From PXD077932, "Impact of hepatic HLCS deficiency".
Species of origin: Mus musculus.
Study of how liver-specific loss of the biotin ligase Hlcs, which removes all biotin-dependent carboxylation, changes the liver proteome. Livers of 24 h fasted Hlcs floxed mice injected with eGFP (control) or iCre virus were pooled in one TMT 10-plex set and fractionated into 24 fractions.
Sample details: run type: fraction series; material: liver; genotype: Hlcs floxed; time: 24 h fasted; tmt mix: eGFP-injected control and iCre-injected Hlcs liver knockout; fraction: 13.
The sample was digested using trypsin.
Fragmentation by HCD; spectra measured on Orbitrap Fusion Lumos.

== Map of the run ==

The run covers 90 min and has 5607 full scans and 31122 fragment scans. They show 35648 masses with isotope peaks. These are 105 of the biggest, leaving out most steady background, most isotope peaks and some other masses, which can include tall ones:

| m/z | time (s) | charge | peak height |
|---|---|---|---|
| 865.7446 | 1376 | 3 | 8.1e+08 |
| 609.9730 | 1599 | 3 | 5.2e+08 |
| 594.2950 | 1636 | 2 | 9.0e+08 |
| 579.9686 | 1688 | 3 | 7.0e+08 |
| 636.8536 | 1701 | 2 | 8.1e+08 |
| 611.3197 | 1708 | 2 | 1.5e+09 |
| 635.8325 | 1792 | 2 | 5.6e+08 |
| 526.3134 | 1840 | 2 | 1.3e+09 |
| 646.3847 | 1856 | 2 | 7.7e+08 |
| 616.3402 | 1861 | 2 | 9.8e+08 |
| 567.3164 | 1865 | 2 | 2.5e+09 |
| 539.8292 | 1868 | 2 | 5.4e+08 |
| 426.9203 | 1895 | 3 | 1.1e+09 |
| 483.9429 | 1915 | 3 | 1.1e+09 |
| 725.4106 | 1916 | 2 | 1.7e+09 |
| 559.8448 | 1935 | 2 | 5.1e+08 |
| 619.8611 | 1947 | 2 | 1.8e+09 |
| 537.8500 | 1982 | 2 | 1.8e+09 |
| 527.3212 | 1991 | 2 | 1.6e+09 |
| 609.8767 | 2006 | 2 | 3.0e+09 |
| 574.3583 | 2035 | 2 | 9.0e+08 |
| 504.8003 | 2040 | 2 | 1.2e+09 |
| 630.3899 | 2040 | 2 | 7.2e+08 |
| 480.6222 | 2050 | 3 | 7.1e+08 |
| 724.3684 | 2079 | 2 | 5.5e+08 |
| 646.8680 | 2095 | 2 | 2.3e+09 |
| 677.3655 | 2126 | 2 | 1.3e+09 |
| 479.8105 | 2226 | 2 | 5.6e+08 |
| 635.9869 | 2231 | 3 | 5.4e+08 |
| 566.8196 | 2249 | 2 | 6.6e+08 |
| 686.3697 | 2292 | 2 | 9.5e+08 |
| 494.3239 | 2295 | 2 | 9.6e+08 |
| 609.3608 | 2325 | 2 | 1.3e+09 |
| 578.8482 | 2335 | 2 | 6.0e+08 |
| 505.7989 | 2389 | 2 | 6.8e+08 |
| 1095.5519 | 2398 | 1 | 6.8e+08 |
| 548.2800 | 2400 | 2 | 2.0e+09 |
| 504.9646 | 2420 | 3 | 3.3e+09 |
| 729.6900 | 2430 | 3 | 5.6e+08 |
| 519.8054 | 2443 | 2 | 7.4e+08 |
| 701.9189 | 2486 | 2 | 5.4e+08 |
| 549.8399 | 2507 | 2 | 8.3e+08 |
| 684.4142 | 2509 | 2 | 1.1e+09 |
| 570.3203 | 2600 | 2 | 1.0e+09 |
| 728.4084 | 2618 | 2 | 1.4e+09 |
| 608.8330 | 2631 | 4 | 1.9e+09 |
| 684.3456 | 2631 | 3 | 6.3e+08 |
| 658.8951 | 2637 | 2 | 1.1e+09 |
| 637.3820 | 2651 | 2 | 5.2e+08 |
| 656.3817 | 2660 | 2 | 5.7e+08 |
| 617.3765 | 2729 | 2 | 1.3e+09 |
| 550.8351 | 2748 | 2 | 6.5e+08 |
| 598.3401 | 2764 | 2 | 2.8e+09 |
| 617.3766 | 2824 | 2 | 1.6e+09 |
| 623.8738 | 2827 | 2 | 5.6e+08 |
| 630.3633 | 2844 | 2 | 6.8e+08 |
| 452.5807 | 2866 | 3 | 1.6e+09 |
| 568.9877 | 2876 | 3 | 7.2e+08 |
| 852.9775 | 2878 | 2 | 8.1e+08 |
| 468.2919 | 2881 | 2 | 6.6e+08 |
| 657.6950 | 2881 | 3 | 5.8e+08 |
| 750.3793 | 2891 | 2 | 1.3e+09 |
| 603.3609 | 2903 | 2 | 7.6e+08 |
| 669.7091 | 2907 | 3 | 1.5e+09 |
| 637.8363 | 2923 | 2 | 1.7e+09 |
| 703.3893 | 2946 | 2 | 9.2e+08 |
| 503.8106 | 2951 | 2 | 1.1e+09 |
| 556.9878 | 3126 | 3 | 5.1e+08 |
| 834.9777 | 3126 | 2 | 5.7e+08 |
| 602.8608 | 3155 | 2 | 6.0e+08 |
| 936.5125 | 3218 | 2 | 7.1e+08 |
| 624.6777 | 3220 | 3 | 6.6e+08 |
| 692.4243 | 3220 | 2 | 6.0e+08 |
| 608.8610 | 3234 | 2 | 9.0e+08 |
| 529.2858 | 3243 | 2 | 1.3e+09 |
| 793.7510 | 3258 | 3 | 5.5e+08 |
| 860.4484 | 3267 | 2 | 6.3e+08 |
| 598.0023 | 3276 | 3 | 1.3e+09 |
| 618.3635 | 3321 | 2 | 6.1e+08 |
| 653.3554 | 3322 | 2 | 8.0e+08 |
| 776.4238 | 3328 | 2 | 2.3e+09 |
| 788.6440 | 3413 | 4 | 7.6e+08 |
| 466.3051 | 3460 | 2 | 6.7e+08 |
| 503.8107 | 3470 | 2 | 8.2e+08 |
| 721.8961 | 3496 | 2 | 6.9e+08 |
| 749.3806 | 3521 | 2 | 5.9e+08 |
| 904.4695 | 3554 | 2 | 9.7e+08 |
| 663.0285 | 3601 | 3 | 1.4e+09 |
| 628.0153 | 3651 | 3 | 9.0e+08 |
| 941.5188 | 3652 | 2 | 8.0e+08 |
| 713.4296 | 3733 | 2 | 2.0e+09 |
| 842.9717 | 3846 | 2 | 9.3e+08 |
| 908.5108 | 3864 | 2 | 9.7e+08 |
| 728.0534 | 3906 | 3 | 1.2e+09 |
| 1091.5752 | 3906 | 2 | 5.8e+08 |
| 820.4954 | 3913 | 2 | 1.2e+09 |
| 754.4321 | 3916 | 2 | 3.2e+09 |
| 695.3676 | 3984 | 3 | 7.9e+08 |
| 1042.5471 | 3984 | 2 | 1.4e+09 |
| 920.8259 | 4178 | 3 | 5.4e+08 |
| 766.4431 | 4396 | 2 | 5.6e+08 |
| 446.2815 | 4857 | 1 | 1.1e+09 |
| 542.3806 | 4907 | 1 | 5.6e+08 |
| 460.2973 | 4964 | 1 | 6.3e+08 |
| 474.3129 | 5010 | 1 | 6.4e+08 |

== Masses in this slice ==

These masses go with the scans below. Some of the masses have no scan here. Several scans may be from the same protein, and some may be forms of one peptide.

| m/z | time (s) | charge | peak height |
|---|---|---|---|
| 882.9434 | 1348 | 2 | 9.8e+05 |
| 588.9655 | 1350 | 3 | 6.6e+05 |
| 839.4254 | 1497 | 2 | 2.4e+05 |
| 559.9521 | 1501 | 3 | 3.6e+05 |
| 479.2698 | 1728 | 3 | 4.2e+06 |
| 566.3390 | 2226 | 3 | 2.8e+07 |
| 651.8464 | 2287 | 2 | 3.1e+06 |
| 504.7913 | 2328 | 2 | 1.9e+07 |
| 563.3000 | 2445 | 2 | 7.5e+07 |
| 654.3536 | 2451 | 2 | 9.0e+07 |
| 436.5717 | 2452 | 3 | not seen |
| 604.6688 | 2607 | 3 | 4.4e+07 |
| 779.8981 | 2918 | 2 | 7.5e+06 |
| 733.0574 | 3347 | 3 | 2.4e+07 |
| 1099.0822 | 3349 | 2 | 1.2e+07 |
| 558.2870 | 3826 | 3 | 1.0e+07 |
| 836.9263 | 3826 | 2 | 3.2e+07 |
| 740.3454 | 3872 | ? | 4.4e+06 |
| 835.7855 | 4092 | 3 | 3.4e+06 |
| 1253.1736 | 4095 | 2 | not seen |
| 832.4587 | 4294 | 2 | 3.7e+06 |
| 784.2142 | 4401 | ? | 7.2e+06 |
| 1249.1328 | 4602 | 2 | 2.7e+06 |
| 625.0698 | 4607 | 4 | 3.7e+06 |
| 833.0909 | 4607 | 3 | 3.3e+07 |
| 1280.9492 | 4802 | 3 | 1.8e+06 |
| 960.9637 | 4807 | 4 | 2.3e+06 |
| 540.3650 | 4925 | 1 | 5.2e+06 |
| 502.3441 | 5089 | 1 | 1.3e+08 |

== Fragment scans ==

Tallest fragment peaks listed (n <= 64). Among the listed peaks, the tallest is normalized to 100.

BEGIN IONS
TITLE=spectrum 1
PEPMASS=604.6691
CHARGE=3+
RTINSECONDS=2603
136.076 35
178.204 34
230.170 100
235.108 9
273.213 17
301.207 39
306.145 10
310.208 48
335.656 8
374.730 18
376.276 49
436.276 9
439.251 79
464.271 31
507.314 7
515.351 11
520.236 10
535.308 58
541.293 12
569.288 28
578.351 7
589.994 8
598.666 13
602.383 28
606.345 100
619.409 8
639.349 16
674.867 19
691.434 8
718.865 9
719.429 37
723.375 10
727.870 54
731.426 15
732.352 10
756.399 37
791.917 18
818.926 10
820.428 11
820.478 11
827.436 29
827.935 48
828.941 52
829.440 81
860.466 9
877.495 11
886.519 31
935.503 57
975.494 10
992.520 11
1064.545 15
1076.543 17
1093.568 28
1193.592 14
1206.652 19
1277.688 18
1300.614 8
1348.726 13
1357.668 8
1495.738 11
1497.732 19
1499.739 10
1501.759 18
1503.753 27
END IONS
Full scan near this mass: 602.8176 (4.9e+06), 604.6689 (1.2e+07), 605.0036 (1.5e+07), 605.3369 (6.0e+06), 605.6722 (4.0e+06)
Marked peaks: 376.28 y1, 619.41 y3, 310.21 y3(2+), 374.73 y4(2+), 877.50 y5, 439.25 y5(2+), 992.52 y6, 1093.57 y7, 1206.65 y8, 1277.69 y9, 639.35 y9(2+), 1348.73 y10, 674.87 y10(2+), 756.40 y11(2+), 301.21 b1, 464.27 b2, 535.31 b3, 606.35 b4, 719.43 b5, 820.48 b6, 935.50 b7, 1064.55 b8, 1193.59 b9, 718.87 b11(2+), 515.35 y2-NH3, 602.38 y3-NH3, 731.43 y4-NH3, 860.47 y5-NH3, 975.49 y6-NH3, 1076.54 y7-NH3, 273.21 a1, 436.28 a2, 507.31 a3, 578.35 a4, 691.43 a5, 598.67 p-H2O(3+), 235.11 int. YA, 306.15 int. YAA, 136.08 immonium Y, 230.17 whole tag
Assignment: (+229.16)-AYAALTDEESRK(+229.16) (0.99)
Protein: Translocation protein SEC63 homolog (Sec63, Q8VHE0)

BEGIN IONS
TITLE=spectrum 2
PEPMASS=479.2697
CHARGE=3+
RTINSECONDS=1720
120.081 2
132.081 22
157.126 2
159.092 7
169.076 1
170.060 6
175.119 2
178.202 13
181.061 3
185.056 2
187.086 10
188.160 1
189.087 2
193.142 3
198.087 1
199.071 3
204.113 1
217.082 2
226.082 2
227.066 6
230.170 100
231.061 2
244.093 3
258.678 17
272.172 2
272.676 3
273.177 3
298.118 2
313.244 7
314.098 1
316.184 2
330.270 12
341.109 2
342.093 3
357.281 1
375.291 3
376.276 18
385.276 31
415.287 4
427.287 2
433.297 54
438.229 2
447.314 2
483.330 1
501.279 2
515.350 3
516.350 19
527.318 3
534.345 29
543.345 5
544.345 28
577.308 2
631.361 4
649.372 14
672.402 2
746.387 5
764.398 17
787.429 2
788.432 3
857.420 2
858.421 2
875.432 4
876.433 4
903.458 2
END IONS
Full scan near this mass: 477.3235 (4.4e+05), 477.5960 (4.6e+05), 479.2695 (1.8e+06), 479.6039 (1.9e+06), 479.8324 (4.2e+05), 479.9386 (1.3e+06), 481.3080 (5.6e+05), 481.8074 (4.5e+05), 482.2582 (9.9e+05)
Marked peaks: 376.28 y1, 433.30 y2, 534.35 y3, 649.37 y4, 764.40 y5, 544.35 b2, 272.68 b2(2+), 672.40 b3, 787.43 b4, 415.29 y2-H2O, 631.36 y4-H2O, 316.18 y4-H2O(2+), 746.39 y5-H2O, 875.43 y6-NH3, 527.32 b2-NH3, 330.27 a1, 516.35 a2, 189.09 int. DT-CO, 199.07 int. DT-H2O, 217.08 int. DT, 231.06 int. DD, 244.09 int. QD, 159.09 immonium W, 230.17 whole tag, 876.43 y6-NH3 13C
Assignment: K(+229.16)WQDDTGK(+229.16) (0.75) / (+229.16)-KWQDDTGK(+229.16) (0.15)
Too few site-determining ions to place the modification firmly.
Protein: Large ribosomal subunit protein uL3 (Rpl3, P27659)

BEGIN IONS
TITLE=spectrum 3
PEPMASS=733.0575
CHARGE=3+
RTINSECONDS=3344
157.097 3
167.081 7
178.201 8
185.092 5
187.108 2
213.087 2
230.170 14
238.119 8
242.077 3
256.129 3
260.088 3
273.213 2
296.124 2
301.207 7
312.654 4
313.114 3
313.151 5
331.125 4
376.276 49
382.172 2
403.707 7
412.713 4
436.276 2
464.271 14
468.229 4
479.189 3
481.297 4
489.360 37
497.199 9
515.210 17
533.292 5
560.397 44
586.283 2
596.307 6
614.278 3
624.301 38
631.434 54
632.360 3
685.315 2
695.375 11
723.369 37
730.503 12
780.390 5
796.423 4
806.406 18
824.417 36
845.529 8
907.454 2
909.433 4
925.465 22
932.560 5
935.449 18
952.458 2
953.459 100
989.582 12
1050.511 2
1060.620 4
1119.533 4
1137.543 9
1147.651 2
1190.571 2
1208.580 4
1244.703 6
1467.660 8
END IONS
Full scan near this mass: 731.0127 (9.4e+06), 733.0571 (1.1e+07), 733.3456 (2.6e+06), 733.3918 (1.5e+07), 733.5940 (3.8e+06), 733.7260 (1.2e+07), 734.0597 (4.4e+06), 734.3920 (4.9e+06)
Marked peaks: 376.28 y1, 489.36 y2, 560.40 y3, 631.43 y4, 730.50 y5, 845.53 y6, 932.56 y7, 989.58 y8, 1060.62 y9, 1147.65 y10, 1244.70 y11, 301.21 b1, 464.27 b2, 624.30 b3, 723.37 b4, 824.42 b5, 953.46 b6, 1050.51 b7, 1137.54 b8, 1208.58 b9, 1467.66 b12, 806.41 b5-H2O, 935.45 b6-H2O, 1119.53 b8-H2O, 1190.57 b9-H2O, 273.21 a1, 436.28 a2, 596.31 a3, 695.38 a4, 796.42 a5, 925.47 a6, 157.10 int. PS-CO, 167.08 int. PS-H2O, 185.09 int. PS, 238.12 int. PSA-H2O, 242.08 int. GSD-H2O, 256.13 int. PSA, 260.09 int. GSD, 313.15 int. PSAG, 331.13 int. AGSD, 515.21 int. PSAGSD, 230.17 whole tag
Assignment: (+229.16)-AYC(+57.02)VTEPSAGSDVAAIK(+229.16) (0.99)
Protein: Medium-chain specific acyl-CoA dehydrogenase, mitochondrial (Acadm, P45952)

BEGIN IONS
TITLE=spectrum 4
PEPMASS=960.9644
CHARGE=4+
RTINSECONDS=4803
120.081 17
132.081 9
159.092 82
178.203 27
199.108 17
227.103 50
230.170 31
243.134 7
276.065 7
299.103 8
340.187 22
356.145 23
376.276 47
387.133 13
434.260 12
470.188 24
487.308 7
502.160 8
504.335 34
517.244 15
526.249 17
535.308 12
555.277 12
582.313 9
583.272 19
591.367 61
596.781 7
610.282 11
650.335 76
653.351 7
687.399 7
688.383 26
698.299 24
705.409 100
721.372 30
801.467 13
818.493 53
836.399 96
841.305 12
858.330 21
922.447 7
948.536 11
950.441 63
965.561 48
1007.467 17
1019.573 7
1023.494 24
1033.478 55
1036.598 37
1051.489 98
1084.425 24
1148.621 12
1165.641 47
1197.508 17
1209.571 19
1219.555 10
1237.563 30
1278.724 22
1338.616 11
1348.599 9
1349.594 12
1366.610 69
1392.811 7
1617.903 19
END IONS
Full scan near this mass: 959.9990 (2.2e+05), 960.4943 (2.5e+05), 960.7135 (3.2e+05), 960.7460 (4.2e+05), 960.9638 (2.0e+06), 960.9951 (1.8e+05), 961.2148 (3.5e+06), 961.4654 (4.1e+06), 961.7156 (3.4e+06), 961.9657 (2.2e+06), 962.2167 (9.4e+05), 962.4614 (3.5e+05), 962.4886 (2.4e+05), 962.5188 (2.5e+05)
Marked peaks: 376.28 y1, 504.34 y2, 591.37 y3, 705.41 y4, 818.49 y5, 965.56 y6, 1036.60 y7, 1165.64 y8, 1278.72 y9, 1617.90 y12, 434.26 b2, 535.31 b3, 650.34 b4, 721.37 b5, 836.40 b6, 950.44 b7, 1051.49 b8, 1237.56 b9, 1366.61 b10, 487.31 y2-NH3, 687.40 y4-H2O, 688.38 y4-NH3, 801.47 y5-NH3, 948.54 y6-NH3, 1019.57 y7-NH3, 1148.62 y8-NH3, 1033.48 b8-H2O, 1219.56 b9-H2O, 1348.60 b10-H2O, 1349.59 b10-NH3, 922.45 a7, 1023.49 a8, 1209.57 a9, 1338.62 a10, 199.11 int. EP-CO, 227.10 int. EP, 243.13 int. EL, 276.07 int. DC(+57.02), 340.19 int. PEL, 356.15 int. EPE, 387.13 int. C(+57.02)PE, 470.19 int. PEEN, 502.16 int. DC(+57.02)PE, 582.31 int. PELIE, 583.27 int. PEENL, 653.35 int. PELIEA, 698.30 int. PEENLD, 120.08 immonium F, 159.09 immonium W, 230.17 whole tag
Assignment: (+229.16)-GFTDADNTWEPEENLDC(+57.02)PELIEAFLNSQK(+229.16) (0.99)
Protein: Cbx3 protein (Cbx3, Q9DCC5)

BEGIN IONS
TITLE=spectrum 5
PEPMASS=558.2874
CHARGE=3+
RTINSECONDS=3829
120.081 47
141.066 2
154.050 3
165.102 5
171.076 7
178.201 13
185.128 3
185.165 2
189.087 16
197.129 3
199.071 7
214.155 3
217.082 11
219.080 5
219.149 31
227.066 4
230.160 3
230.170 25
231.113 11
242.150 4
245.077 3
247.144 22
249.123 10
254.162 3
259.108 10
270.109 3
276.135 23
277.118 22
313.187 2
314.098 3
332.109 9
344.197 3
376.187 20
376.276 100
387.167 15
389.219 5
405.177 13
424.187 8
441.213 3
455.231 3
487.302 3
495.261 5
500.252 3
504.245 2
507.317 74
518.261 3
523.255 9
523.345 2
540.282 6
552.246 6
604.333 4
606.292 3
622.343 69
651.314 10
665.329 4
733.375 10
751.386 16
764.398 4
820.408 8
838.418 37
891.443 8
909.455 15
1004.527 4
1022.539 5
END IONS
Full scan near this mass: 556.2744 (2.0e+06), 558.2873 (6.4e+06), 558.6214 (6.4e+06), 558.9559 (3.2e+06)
Marked peaks: 376.28 y1, 507.32 y2, 254.16 y2(2+), 622.34 y3, 751.39 y4, 838.42 y5, 909.46 y6, 455.23 y6(2+), 1022.54 y7, 247.14 b2, 376.19 b3, 523.26 b4, 651.31 b5, 764.40 b6, 604.33 y3-H2O, 733.38 y4-H2O, 820.41 y5-H2O, 891.44 y6-H2O, 1004.53 y7-H2O, 219.15 a2, 495.26 a4, 185.13 int. LA, 189.09 int. SE-CO, 199.07 int. SE-H2O, 214.16 int. QL-CO, 217.08 int. SE, 227.07 int. ED-H2O, 242.15 int. QL, 245.08 int. ED, 249.12 int. FE-CO, 259.11 int. FE-H2O, 276.14 int. FQ, 277.12 int. FE, 313.19 int. QLA, 314.10 int. SED-H2O, 332.11 int. SED, 387.17 int. EFQ-H2O, 389.22 int. FQL, 405.18 int. EFQ, 424.19 int. FEF, 518.26 int. EFQL, 552.25 int. FEFQ, 120.08 immonium F, 230.17 whole tag
Assignment: VFEFQLASEDMK(+229.16) (0.99)
Protein: 3-alpha-hydroxysteroid dehydrogenase type 1 (Akr1c14, Q91WT7)

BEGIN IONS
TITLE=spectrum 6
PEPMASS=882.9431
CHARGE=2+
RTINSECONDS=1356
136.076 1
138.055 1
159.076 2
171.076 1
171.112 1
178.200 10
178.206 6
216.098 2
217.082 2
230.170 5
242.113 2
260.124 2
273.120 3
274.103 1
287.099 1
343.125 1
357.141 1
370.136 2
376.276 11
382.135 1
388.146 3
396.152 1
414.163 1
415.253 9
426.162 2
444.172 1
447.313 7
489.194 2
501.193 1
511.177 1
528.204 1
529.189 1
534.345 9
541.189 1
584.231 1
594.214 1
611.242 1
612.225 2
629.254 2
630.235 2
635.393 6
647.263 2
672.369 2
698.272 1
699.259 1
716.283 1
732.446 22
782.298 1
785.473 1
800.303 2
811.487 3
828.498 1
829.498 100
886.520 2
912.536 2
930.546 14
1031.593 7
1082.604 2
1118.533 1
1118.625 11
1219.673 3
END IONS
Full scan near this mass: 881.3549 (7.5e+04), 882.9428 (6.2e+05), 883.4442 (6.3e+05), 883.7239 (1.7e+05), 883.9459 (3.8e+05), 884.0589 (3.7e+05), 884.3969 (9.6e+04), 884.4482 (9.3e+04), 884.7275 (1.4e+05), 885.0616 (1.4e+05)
Marked peaks: 376.28 y1, 447.31 y2, 534.35 y3, 635.39 y4, 732.45 y5, 829.50 y6, 930.55 y7, 1031.59 y8, 1118.63 y9, 1219.67 y10, 159.08 b2, 260.12 b3, 647.26 b7, 811.49 y6-H2O, 912.54 y7-H2O, 242.11 b3-H2O, 357.14 b4-H2O, 414.16 b5-H2O, 528.20 b6-H2O, 529.19 b6-NH3, 629.25 b7-H2O, 630.24 b7-NH3, 716.28 b8-H2O, 216.10 int. NT, 217.08 int. TD, 273.12 int. GNT, 274.10 int. TDG, 287.10 int. DGN, 388.15 int. TDGN, 230.17 whole tag
Assignment: SATDGNTSTTPPTSAK(+229.16) (0.99)
Protein: Cullin-4B (Cul4b, A2A432)

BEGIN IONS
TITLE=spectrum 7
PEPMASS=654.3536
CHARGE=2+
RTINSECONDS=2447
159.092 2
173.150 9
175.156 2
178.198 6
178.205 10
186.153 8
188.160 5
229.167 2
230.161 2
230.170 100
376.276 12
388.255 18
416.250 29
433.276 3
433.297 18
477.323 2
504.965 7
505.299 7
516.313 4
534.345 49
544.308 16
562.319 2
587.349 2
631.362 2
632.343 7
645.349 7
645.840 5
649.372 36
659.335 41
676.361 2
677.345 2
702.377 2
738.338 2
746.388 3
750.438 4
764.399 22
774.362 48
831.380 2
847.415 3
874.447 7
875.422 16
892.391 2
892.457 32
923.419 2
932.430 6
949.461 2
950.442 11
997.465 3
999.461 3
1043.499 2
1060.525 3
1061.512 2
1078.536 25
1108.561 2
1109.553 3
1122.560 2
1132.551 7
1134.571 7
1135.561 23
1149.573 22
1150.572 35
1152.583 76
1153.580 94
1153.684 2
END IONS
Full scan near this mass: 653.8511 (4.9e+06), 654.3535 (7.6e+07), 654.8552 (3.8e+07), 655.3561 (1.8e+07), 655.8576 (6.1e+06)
Marked peaks: 376.28 y1, 433.30 y2, 534.35 y3, 649.37 y4, 764.40 y5, 892.46 y6, 416.25 b1, 544.31 b2, 659.34 b3, 774.36 b4, 932.43 b6, 631.36 y4-H2O, 632.34 y4-NH3, 746.39 y5-H2O, 874.45 y6-H2O, 388.26 a1, 516.31 a2, 645.35 p-H2O(2+), 645.84 p-NH3(2+), 159.09 immonium W, 230.17 whole tag
Assignment: (+229.16)-WQDDTGK(+229.16) (0.99)
Protein: Large ribosomal subunit protein uL3 (Rpl3, P27659)

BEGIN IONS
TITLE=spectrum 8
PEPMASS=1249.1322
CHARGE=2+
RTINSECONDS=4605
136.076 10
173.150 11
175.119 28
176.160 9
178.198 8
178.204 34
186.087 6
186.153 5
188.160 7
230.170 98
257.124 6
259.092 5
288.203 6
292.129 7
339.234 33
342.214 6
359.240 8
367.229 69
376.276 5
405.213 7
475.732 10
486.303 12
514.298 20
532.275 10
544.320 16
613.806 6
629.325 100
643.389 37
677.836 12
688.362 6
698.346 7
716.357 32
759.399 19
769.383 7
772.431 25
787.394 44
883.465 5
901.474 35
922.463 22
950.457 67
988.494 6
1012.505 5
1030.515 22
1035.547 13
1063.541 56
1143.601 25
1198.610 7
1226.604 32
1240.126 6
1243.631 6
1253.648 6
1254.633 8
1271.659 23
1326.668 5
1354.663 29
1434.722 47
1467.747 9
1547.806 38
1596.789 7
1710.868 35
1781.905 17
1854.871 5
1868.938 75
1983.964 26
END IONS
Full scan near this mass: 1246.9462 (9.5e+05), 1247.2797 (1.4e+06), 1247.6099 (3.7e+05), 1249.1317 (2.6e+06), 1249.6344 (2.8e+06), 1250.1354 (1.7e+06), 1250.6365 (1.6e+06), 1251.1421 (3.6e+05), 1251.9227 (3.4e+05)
Marked peaks: 175.12 y1, 288.20 y2, 359.24 y3, 544.32 y5, 643.39 y6, 772.43 y7, 901.47 y8, 1030.52 y9, 1143.60 y10, 1271.66 y11, 1434.72 y12, 1547.81 y13, 1710.87 y14, 1781.91 y15, 1868.94 y16, 1983.96 y17, 367.23 b1, 514.30 b2, 629.33 b3, 716.36 b4, 787.39 b5, 950.46 b6, 1063.54 b7, 1226.60 b8, 1354.66 b9, 677.84 b9(2+), 1467.75 b10, 1596.79 b11, 1854.87 b13, 342.21 y3-NH3, 883.47 y8-H2O, 1012.51 y9-H2O, 1253.65 y11-H2O, 1254.63 y11-NH3, 698.35 b4-H2O, 769.38 b5-H2O, 339.23 a1, 486.30 a2, 688.36 a4, 759.40 a5, 922.46 a6, 1035.55 a7, 1198.61 a8, 1326.67 a9, 1240.13 p-H2O(2+), 186.09 int. GQ, 257.12 int. GQA, 259.09 int. EE, 292.13 int. YQ, 405.21 int. LYQ, 136.08 immonium Y, 230.17 whole tag
Assignment: (+229.16)-HFDSAYLYQIEEEVGQAIR (0.99)
Protein: 3-alpha-hydroxysteroid dehydrogenase type 1 (Akr1c14, Q91WT7)

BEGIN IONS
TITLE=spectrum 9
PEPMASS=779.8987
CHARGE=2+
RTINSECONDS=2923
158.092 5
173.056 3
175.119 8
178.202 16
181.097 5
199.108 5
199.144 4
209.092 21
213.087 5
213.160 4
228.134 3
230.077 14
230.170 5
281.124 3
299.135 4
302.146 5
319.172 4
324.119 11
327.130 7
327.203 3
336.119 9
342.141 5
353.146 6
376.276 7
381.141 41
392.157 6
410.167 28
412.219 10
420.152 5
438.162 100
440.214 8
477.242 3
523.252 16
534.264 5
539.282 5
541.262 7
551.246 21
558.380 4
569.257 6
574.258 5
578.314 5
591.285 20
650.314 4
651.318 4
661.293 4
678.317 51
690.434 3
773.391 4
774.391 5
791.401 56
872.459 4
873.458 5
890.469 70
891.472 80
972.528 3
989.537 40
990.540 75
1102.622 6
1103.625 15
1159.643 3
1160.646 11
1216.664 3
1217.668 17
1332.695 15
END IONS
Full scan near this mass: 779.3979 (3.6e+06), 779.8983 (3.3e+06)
Marked peaks: nothing assigned
Assignment: none found

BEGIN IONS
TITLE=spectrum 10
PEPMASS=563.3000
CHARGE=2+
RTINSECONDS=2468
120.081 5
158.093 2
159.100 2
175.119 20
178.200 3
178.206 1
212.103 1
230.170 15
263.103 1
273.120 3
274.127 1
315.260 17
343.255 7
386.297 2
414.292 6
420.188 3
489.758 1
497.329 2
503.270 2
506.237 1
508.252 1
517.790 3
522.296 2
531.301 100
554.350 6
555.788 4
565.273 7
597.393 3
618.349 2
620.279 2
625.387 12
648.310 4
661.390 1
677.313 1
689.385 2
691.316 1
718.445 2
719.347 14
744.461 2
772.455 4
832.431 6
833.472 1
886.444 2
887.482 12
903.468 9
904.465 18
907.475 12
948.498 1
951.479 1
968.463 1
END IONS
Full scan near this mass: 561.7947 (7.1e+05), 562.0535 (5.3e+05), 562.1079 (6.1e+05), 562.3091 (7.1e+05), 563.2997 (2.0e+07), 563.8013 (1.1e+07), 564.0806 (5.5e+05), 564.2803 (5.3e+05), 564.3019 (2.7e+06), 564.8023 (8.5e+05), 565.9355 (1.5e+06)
Marked peaks: 175.12 y1, 508.25 y4, 565.27 y5, 343.26 b1, 414.29 b2, 618.35 b4, 689.39 b5, 951.48 b7, 158.09 y1-NH3, 273.12 y2-NH3, 420.19 y3-NH3, 648.31 y6-CH4SO, 719.35 y7-CH4SO, 497.33 b3-CH4SO, 554.35 b4-CH4SO, 625.39 b5-CH4SO, 772.46 b6-CH4SO, 887.48 b7-CH4SO, 315.26 a1, 386.30 a2, 661.39 a5, 531.30 p-CH4SO(2+), 120.08 immonium F, 230.17 whole tag
Assignment: (+229.16)-IAM(+15.99)GAFDR (0.99)
Protein: Medium-chain specific acyl-CoA dehydrogenase, mitochondrial (Acadm, P45952)

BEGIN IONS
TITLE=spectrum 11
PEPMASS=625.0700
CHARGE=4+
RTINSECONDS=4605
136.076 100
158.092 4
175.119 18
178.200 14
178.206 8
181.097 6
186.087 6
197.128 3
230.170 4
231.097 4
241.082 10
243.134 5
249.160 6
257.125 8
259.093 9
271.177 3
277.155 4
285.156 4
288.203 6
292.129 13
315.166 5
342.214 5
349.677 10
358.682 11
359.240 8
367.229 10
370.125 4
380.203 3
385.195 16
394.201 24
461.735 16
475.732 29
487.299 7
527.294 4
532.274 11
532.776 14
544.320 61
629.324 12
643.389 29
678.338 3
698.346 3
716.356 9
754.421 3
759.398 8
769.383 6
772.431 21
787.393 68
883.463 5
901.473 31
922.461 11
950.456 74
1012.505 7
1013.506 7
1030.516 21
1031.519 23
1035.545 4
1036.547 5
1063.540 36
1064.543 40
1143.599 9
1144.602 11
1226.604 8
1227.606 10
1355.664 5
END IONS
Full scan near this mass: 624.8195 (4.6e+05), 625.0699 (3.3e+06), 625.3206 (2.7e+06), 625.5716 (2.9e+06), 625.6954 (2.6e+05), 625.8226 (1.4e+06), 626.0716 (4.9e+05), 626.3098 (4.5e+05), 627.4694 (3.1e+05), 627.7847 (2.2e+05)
Same neutral mass as scan 8, at another charge and at about the same time. Recurring here: scan 8's y2, y3, y5, y6, y7, y8, y9 and y10.
Marked peaks: 175.12 y1, 288.20 y2, 359.24 y3, 487.30 y4, 544.32 y5, 643.39 y6, 772.43 y7, 901.47 y8, 1030.52 y9, 1143.60 y10, 367.23 b1, 629.32 b3, 315.17 b3(2+), 716.36 b4, 358.68 b4(2+), 787.39 b5, 394.20 b5(2+), 950.46 b6, 475.73 b6(2+), 1063.54 b7, 532.27 b7(2+), 1226.60 b8, 158.09 y1-NH3, 271.18 y2-NH3, 342.21 y3-NH3, 527.29 y5-NH3, 754.42 y7-H2O, 883.46 y8-H2O, 1012.51 y9-H2O, 698.35 b4-H2O, 349.68 b4-H2O(2+), 769.38 b5-H2O, 385.20 b5-H2O(2+), 759.40 a5, 922.46 a6, 1035.55 a7, 186.09 int. GQ, 231.10 int. EE-CO, 241.08 int. EE-H2O, 243.13 int. IE, 249.16 int. YL-CO, 257.13 int. GQA, 259.09 int. EE, 277.16 int. YL, 285.16 int. VGQ, 292.13 int. YQ, 136.08 immonium Y, 230.17 whole tag, 532.78 b7(2+) 13C, 1013.51 y9-H2O 13C, 1031.52 y9 13C, 1036.55 a7 13C, 1064.54 b7 13C, 1144.60 y10 13C, 1227.61 b8 13C
Assignment: (+229.16)-HFDSAYLYQIEEEVGQAIR (0.99)
Protein: 3-alpha-hydroxysteroid dehydrogenase type 1 (Akr1c14, Q91WT7)

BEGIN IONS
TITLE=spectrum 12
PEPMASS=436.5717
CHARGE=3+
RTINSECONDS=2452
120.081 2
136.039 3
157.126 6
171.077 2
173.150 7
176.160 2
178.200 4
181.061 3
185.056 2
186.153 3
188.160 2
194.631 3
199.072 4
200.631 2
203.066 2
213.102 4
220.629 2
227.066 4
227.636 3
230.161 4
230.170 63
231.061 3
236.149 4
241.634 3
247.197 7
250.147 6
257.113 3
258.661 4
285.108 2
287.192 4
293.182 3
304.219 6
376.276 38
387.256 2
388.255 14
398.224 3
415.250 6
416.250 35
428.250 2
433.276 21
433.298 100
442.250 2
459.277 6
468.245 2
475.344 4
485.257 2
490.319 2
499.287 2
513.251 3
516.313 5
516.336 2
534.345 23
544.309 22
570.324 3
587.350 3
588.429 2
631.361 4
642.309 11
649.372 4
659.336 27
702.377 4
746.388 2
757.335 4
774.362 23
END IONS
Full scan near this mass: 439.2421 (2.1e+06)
Same neutral mass as scan 7, in a different charge state and at about the same time. The peaks in common include that scan's b1, b2, b3, b4, y1, y2, y3 and y4.
Marked peaks: 376.28 y1, 433.30 y2, 534.35 y3, 649.37 y4, 416.25 b1, 544.31 b2, 659.34 b3, 774.36 b4, 516.34 y3-H2O, 631.36 y4-H2O, 746.39 y5-H2O, 642.31 b3-NH3, 757.34 b4-NH3, 388.26 a1, 516.31 a2, 203.07 int. DD-CO, 231.06 int. DD, 230.17 whole tag
Assignment: (+229.16)-WQDDTGK(+229.16) (0.99)
Protein: Large ribosomal subunit protein uL3 (Rpl3, P27659)

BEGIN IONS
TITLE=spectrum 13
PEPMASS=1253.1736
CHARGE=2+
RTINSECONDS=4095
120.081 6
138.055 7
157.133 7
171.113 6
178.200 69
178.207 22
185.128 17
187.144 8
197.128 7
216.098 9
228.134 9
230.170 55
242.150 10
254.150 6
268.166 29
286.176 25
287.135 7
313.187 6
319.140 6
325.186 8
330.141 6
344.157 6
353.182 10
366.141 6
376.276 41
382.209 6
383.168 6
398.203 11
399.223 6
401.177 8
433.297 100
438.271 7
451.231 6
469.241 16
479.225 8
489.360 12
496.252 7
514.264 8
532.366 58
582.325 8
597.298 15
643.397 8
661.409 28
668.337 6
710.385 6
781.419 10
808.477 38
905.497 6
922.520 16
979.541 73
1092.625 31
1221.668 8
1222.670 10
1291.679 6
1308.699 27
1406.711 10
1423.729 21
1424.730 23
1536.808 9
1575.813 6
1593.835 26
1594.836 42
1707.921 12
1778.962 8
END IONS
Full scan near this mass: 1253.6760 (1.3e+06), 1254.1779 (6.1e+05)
Marked peaks: 376.28 y1, 433.30 y2, 532.37 y3, 661.41 y4, 808.48 y5, 922.52 y6, 979.54 y7, 1092.63 y8, 1221.67 y9, 1308.70 y10, 1423.73 y11, 1536.81 y12, 1593.84 y13, 185.13 b2, 286.18 b3, 643.40 y4-H2O, 905.50 y6-NH3, 1291.68 y10-NH3, 1406.71 y11-NH3, 1575.81 y13-H2O, 268.17 b3-H2O, 438.27 b5-H2O, 582.33 b7-H2O, 710.39 b8-H2O, 781.42 b9-H2O, 157.13 a2, 171.11 int. LG, 216.10 int. SQ, 228.13 int. LGG, 242.15 int. ALG, 287.14 int. SQA, 313.19 int. QAL, 319.14 int. GNF, 330.14 int. GGSQ, 344.16 int. GSQA, 399.22 int. LGLD, 120.08 immonium F, 230.17 whole tag, 1222.67 y9 13C, 1424.73 y11 13C, 1594.84 y13 13C
Assignment: LATLGGSQALGLDSEIGNFEVGK(+229.16) (0.99)
Protein: Guanine deaminase (Gda, Q9R111)

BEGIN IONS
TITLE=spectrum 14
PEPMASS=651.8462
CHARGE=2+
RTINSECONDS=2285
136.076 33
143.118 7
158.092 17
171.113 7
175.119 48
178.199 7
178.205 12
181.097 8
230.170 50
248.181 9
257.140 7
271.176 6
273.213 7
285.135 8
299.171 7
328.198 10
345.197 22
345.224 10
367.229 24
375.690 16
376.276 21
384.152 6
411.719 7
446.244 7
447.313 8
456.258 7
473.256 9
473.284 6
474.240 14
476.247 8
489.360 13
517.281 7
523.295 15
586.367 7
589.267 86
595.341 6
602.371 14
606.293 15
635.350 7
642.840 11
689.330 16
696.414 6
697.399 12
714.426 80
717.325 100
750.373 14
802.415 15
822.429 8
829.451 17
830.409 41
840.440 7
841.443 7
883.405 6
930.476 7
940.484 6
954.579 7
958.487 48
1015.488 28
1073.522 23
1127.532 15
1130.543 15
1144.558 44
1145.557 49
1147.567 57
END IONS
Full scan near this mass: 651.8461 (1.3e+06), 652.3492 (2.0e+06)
Marked peaks: 175.12 y1, 345.22 y3, 473.28 y4, 586.37 y5, 714.43 y6, 829.45 y7, 958.49 y8, 345.20 b1, 474.24 b2, 589.27 b3, 717.33 b4, 830.41 b5, 1015.49 b7, 158.09 y1-NH3, 271.18 y2-NH3, 328.20 y3-NH3, 456.26 y4-NH3, 697.40 y6-NH3, 940.48 y8-H2O, 446.24 a2, 689.33 a4, 802.42 a5, 642.84 p-H2O(2+), 143.12 int. GL-CO, 171.11 int. GL, 299.17 int. IQG, 230.17 whole tag
Assignment: (+229.16)-DEDQIQGLR (0.99)
Protein: Methionine aminopeptidase 1D, mitochondrial (Metap1d, Q9CPW9)

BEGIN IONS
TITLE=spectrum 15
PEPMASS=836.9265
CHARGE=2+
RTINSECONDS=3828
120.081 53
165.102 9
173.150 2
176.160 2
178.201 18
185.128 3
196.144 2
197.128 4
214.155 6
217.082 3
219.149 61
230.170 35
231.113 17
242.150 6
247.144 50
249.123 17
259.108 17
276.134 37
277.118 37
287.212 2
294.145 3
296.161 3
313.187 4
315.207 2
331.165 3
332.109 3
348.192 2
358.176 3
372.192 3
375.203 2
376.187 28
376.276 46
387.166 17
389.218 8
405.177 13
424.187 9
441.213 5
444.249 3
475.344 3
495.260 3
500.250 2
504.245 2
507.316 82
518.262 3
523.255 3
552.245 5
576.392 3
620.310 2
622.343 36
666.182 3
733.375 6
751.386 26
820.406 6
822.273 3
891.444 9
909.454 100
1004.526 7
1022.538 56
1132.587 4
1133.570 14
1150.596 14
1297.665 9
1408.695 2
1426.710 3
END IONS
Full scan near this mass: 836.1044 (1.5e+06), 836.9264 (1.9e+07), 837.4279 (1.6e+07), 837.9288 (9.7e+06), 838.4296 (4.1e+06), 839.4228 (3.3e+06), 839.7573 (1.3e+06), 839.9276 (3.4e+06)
Same neutral mass as scan 5, at another charge and at about the same time. Shared peaks include that scan's b3, b4, y1, y2, y3, y4, y6 and y7.
Marked peaks: 376.28 y1, 507.32 y2, 622.34 y3, 751.39 y4, 909.45 y6, 1022.54 y7, 1150.60 y8, 1297.67 y9, 1426.71 y10, 247.14 b2, 376.19 b3, 523.26 b4, 733.38 y4-H2O, 820.41 y5-H2O, 891.44 y6-H2O, 1004.53 y7-H2O, 1132.59 y8-H2O, 1133.57 y8-NH3, 1408.70 y10-H2O, 358.18 b3-H2O, 219.15 a2, 348.19 a3, 495.26 a4, 185.13 int. LA, 214.16 int. QL-CO, 217.08 int. SE, 242.15 int. QL, 249.12 int. FE-CO, 259.11 int. FE-H2O, 276.13 int. FQ, 277.12 int. FE, 313.19 int. QLA, 332.11 int. SED, 387.17 int. EFQ-H2O, 389.22 int. FQL, 405.18 int. EFQ, 424.19 int. FEF, 518.26 int. EFQL, 552.25 int. FEFQ, 120.08 immonium F, 230.17 whole tag
Assignment: VFEFQLASEDMK(+229.16) (0.99)
Protein: 3-alpha-hydroxysteroid dehydrogenase type 1 (Akr1c14, Q91WT7)

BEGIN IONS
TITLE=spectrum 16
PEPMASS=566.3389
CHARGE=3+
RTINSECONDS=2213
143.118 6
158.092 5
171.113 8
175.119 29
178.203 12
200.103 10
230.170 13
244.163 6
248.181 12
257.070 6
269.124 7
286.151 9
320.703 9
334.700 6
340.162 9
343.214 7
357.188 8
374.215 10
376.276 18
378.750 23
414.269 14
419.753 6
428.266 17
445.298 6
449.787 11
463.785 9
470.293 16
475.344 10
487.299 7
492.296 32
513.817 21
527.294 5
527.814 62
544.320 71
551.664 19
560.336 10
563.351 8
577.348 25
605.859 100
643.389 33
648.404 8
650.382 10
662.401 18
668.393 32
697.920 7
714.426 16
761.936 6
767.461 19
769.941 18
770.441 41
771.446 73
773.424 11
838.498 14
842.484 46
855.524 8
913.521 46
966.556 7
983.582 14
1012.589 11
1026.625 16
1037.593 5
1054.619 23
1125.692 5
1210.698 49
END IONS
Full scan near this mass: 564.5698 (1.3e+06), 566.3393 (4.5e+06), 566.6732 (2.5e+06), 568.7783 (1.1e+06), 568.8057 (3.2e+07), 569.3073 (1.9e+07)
Marked peaks: 175.12 y1, 374.22 y3, 487.30 y4, 544.32 y5, 643.39 y6, 714.43 y7, 771.45 y8, 842.48 y9, 913.52 y10, 1012.59 y11, 244.16 b2(2+), 343.21 b4(2+), 855.52 b6, 428.27 b6(2+), 463.79 b7(2+), 983.58 b8, 492.30 b8(2+), 1054.62 b9, 527.81 b9(2+), 577.35 b10(2+), 605.86 b11(2+), 662.40 b12(2+), 697.92 b13(2+), 158.09 y1-NH3, 286.15 y2-NH3, 357.19 y3-NH3, 527.29 y5-NH3, 470.29 b2-NH3, 668.39 b4-NH3, 334.70 b4-NH3(2+), 767.46 b5-NH3, 838.50 b6-NH3, 419.75 b6-NH3(2+), 966.56 b8-NH3, 1037.59 b9-NH3, 1026.63 a9, 560.34 p-H2O(3+), 143.12 int. VA-CO, 171.11 int. VA, 200.10 int. AQ, 230.17 whole tag
Assignment: (+229.16)-TRPTVAAGAVGLAQR (0.99)
Protein: Medium-chain specific acyl-CoA dehydrogenase, mitochondrial (Acadm, P45952)

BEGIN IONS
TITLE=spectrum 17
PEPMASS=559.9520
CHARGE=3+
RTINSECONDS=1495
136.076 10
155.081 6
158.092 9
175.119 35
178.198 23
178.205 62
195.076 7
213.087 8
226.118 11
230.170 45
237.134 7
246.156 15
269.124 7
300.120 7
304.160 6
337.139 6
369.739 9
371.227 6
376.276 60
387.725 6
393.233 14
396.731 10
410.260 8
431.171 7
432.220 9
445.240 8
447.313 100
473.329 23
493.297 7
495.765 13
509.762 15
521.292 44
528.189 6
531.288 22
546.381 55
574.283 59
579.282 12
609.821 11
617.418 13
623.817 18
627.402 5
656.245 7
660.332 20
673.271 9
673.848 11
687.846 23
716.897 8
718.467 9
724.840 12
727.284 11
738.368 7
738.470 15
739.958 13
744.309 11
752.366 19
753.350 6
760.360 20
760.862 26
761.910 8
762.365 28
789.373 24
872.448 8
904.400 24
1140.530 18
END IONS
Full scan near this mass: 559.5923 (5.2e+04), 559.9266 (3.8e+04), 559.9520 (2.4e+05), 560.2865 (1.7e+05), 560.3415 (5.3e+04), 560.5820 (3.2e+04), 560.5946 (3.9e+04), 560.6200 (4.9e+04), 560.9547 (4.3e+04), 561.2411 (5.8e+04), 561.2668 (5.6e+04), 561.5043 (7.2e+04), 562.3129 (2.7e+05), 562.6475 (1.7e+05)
Marked peaks: 175.12 y1, 304.16 y2, 432.22 y3, 531.29 y4, 660.33 y5, 789.37 y6, 904.40 y7, 579.28 y9(2+), 393.23 b1, 521.29 b2, 387.73 b4(2+), 445.24 b5(2+), 509.76 b6(2+), 574.28 b7(2+), 623.82 b8(2+), 687.85 b9(2+), 752.37 b10(2+), 158.09 y1-NH3, 1140.53 y9-NH3, 872.45 b5-NH3, 493.30 a2, 136.08 immonium Y, 230.17 whole tag
Assignment: (+229.16)-YQPRDEEVQER (0.99)
Protein: Decapping and exoribonuclease protein (Dxo, O70348)

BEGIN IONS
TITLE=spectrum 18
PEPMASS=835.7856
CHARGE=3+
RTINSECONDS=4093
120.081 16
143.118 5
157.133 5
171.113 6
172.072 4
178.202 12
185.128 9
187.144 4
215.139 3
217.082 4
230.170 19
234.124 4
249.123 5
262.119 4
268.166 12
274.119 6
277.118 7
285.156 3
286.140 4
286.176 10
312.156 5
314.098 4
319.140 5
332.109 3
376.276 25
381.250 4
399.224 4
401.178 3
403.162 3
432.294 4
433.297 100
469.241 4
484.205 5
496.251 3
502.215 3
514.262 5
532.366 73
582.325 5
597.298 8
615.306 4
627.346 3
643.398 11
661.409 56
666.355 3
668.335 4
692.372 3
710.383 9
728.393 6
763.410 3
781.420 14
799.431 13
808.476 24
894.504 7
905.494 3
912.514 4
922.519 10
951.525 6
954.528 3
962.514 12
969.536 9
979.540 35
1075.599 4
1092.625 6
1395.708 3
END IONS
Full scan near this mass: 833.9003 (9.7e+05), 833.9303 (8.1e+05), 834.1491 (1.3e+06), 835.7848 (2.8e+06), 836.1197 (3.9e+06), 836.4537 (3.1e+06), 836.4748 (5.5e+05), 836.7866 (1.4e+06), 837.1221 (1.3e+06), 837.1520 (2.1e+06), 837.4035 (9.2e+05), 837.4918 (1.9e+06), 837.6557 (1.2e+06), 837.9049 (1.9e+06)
The same neutral mass as scan 13, in a different charge state and at about the same time. The peaks in common include scan 13's y1, y2, y3, y4, y5, y6, y7 and y8.
Marked peaks: 376.28 y1, 433.30 y2, 532.37 y3, 661.41 y4, 808.48 y5, 922.52 y6, 979.54 y7, 1092.63 y8, 185.13 b2, 286.18 b3, 728.39 b8, 799.43 b9, 912.51 b10, 969.54 b11, 643.40 y4-H2O, 905.49 y6-NH3, 962.51 y7-NH3, 1075.60 y8-NH3, 268.17 b3-H2O, 381.25 b4-H2O, 582.33 b7-H2O, 710.38 b8-H2O, 781.42 b9-H2O, 894.50 b10-H2O, 951.53 b11-H2O, 1395.71 b15-H2O, 157.13 a2, 143.12 int. LG-CO, 171.11 int. LG, 172.07 int. GN, 187.14 int. TL-CO, 215.14 int. TL, 217.08 int. SE, 234.12 int. NF-CO, 249.12 int. FE-CO, 262.12 int. NF, 277.12 int. FE, 285.16 int. IGN, 286.14 int. GLD, 314.10 int. DSE-H2O, 319.14 int. GNF, 332.11 int. DSE, 399.22 int. LGLD, 120.08 immonium F, 230.17 whole tag
Assignment: LATLGGSQALGLDSEIGNFEVGK(+229.16) (0.99)
Protein: Guanine deaminase (Gda, Q9R111)

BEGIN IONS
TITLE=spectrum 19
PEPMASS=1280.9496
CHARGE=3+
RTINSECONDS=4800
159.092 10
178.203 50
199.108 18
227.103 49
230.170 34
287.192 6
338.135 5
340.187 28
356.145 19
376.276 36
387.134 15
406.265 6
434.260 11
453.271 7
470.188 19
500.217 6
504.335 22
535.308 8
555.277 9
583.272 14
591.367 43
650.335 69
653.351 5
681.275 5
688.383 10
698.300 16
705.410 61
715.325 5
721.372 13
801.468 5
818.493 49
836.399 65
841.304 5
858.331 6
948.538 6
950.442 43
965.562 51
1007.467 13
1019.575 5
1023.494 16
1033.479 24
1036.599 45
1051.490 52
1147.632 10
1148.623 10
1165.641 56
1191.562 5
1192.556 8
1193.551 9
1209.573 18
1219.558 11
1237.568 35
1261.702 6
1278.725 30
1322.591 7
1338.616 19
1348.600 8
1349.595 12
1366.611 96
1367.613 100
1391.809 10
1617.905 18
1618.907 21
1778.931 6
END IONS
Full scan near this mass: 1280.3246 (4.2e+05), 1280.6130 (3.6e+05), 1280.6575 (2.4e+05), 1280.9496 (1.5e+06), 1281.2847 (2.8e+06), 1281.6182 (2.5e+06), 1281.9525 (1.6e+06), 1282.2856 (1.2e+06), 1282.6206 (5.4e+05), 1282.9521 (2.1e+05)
The same neutral mass as scan 4, in a different charge state and at about the same time. The peaks in common include scan 4's y3, y4, y5, y6, y7, y8, y9 and y12.
Marked peaks: 376.28 y1, 504.34 y2, 591.37 y3, 705.41 y4, 818.49 y5, 965.56 y6, 1036.60 y7, 1165.64 y8, 1278.73 y9, 1391.81 y10, 1617.91 y12, 287.19 b1, 434.26 b2, 535.31 b3, 650.34 b4, 721.37 b5, 836.40 b6, 950.44 b7, 1051.49 b8, 1237.57 b9, 1366.61 b10, 688.38 y4-NH3, 801.47 y5-NH3, 948.54 y6-NH3, 1019.58 y7-NH3, 1147.63 y8-H2O, 1148.62 y8-NH3, 1261.70 y9-NH3, 1033.48 b8-H2O, 1219.56 b9-H2O, 1348.60 b10-H2O, 1349.60 b10-NH3, 406.27 a2, 1023.49 a8, 1209.57 a9, 1338.62 a10, 199.11 int. EP-CO, 227.10 int. EP, 338.14 int. EPE-H2O, 340.19 int. PEL, 356.15 int. EPE, 387.13 int. C(+57.02)PE, 453.27 int. PELI, 470.19 int. PEEN, 500.22 int. C(+57.02)PEL, 583.27 int. PEENL, 653.35 int. PELIEA, 698.30 int. PEENLD, 159.09 immonium W, 230.17 whole tag, 1367.61 b10 13C, 1618.91 y12 13C
Assignment: (+229.16)-GFTDADNTWEPEENLDC(+57.02)PELIEAFLNSQK(+229.16) (0.99)
Protein: Cbx3 protein (Cbx3, Q9DCC5)

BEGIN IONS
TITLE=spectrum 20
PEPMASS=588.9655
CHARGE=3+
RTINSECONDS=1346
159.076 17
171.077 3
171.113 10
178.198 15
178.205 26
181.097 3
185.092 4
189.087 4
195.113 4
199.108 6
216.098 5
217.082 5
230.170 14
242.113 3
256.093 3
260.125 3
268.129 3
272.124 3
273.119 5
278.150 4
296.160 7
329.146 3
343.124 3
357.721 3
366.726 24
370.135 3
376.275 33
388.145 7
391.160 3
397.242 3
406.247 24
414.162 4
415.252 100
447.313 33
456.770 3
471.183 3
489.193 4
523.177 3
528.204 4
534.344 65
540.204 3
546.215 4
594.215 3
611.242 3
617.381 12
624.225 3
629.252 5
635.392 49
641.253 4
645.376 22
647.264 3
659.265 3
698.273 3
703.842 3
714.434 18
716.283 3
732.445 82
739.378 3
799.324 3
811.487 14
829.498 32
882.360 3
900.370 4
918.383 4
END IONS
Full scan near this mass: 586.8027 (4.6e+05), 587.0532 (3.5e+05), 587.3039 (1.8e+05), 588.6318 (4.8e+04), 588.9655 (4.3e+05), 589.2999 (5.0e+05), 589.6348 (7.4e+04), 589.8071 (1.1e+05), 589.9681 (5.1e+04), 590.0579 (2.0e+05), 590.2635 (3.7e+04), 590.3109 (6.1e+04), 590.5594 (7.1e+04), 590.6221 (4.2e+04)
The same neutral mass as scan 6, at another charge and at about the same time. Shared peaks include scan 6's b3, b7, y1, y2, y3, y4, y5 and y6.
Marked peaks: 376.28 y1, 447.31 y2, 534.34 y3, 635.39 y4, 732.45 y5, 366.73 y5(2+), 829.50 y6, 415.25 y6(2+), 159.08 b2, 260.13 b3, 546.22 b6, 647.26 b7, 617.38 y4-H2O, 714.43 y5-H2O, 357.72 y5-H2O(2+), 811.49 y6-H2O, 406.25 y6-H2O(2+), 456.77 y7-H2O(2+), 242.11 b3-H2O, 414.16 b5-H2O, 528.20 b6-H2O, 629.25 b7-H2O, 716.28 b8-H2O, 918.38 b10-H2O, 171.08 int. TS-H2O, 171.11 int. TP-CO, 181.10 int. TP-H2O, 189.09 int. TS, 195.11 int. PP, 199.11 int. TP, 216.10 int. NT, 217.08 int. TD, 273.12 int. GNT, 278.15 int. TPP-H2O, 296.16 int. TPP, 388.15 int. TDGN, 230.17 whole tag
Assignment: SATDGNTSTTPPTSAK(+229.16) (0.99)
Protein: Cullin-4B (Cul4b, A2A432)

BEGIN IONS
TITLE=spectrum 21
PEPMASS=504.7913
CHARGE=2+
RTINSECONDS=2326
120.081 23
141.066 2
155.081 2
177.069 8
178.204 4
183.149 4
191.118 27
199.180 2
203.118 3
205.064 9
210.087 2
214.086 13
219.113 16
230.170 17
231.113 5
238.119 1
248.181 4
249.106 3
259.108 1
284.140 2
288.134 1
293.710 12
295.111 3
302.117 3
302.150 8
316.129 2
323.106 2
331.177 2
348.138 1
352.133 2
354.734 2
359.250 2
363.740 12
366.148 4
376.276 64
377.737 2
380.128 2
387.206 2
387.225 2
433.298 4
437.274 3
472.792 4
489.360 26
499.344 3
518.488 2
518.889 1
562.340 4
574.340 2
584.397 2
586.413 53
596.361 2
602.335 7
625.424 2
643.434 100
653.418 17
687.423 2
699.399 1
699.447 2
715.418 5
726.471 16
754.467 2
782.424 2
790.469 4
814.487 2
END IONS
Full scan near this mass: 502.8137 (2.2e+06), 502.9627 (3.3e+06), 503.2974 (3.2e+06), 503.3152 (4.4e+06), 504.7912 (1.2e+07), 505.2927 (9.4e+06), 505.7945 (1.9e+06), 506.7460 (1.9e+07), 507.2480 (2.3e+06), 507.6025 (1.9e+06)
Marked peaks: 376.28 y1, 489.36 y2, 586.41 y3, 643.43 y4, 790.47 y5, 219.11 b2, 366.15 b3, 359.25 y1-NH3, 625.42 y4-H2O, 726.47 y5-CH4SO, 387.23 y5-NH3(2+), 302.15 b3-CH4SO, 348.14 b3-H2O, 191.12 a2, 472.79 p-CH4SO(2+), 155.08 int. GP, 177.07 int. M(+15.99)G-CO, 205.06 int. M(+15.99)G, 295.11 int. FM(+15.99), 302.12 int. M(+15.99)GP, 352.13 int. FM(+15.99)G, 120.08 immonium F, 230.17 whole tag
Assignment: AFM(+15.99)GPLK(+229.16) (0.99)
Protein: Large ribosomal subunit protein uL3 (Rpl3, P27659)

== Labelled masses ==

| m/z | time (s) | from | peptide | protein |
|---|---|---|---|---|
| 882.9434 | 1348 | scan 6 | SATDGNTSTTPPTSAK(+229.16) | Cul4b |
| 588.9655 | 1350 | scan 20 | SATDGNTSTTPPTSAK(+229.16) | Cul4b |
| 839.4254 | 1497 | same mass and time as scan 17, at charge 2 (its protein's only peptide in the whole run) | (+229.16)-YQPRDEEVQER | Dxo (rests on one peptide) |
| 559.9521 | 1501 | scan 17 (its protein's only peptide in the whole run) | (+229.16)-YQPRDEEVQER | Dxo (rests on one peptide) |
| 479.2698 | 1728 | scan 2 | K(+229.16)WQDDTGK(+229.16) (site uncertain) | Rpl3 |
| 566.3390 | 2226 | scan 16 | (+229.16)-TRPTVAAGAVGLAQR | Acadm |
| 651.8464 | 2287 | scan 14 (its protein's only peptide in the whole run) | (+229.16)-DEDQIQGLR | Metap1d (rests on one peptide) |
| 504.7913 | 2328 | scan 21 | AFM(+15.99)GPLK(+229.16) | Rpl3 |
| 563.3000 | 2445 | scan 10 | (+229.16)-IAM(+15.99)GAFDR | Acadm |
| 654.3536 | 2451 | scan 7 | (+229.16)-WQDDTGK(+229.16) | Rpl3 |
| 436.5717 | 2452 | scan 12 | (+229.16)-WQDDTGK(+229.16) | Rpl3 |
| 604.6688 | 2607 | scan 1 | (+229.16)-AYAALTDEESRK(+229.16) | Sec63 |
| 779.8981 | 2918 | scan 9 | not assigned | - |
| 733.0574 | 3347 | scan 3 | (+229.16)-AYC(+57.02)VTEPSAGSDVAAIK(+229.16) | Acadm |
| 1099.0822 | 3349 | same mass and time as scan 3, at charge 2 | (+229.16)-AYC(+57.02)VTEPSAGSDVAAIK(+229.16) | Acadm |
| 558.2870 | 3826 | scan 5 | VFEFQLASEDMK(+229.16) | Akr1c14 |
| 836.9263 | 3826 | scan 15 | VFEFQLASEDMK(+229.16) | Akr1c14 |
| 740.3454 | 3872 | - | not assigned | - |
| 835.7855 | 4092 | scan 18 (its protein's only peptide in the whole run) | LATLGGSQALGLDSEIGNFEVGK(+229.16) | Gda (rests on one peptide) |
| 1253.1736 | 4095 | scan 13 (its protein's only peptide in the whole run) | LATLGGSQALGLDSEIGNFEVGK(+229.16) | Gda (rests on one peptide) |
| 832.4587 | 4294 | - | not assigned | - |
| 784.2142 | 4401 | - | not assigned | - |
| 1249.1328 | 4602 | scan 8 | (+229.16)-HFDSAYLYQIEEEVGQAIR | Akr1c14 |
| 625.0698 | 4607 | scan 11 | (+229.16)-HFDSAYLYQIEEEVGQAIR | Akr1c14 |
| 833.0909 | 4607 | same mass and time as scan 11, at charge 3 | (+229.16)-HFDSAYLYQIEEEVGQAIR | Akr1c14 |
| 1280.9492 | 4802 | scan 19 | (+229.16)-GFTDADNTWEPEENLDC(+57.02)PELIEAFLNSQK(+229.16) | Cbx3 |
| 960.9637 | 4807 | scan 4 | (+229.16)-GFTDADNTWEPEENLDC(+57.02)PELIEAFLNSQK(+229.16) | Cbx3 |
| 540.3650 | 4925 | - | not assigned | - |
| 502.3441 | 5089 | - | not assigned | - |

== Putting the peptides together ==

- Scans 2, 7, 12 and 21: 3 peptides of Large ribosomal subunit protein uL3 (Rpl3, P27659). These scans cover residues 136-143 and 387-393 of its 403 residues.
- Scans 3, 10 and 16: 3 peptides of Medium-chain specific acyl-CoA dehydrogenase, mitochondrial (Acadm, P45952). These scans cover residues 157-173 and 272-294 of its 421 residues.
- Scans 5, 8, 11 and 15: 2 peptides of 3-alpha-hydroxysteroid dehydrogenase type 1 (Akr1c14, Q91WT7). These scans cover residues 48-66 and 283-294 of its 323 residues.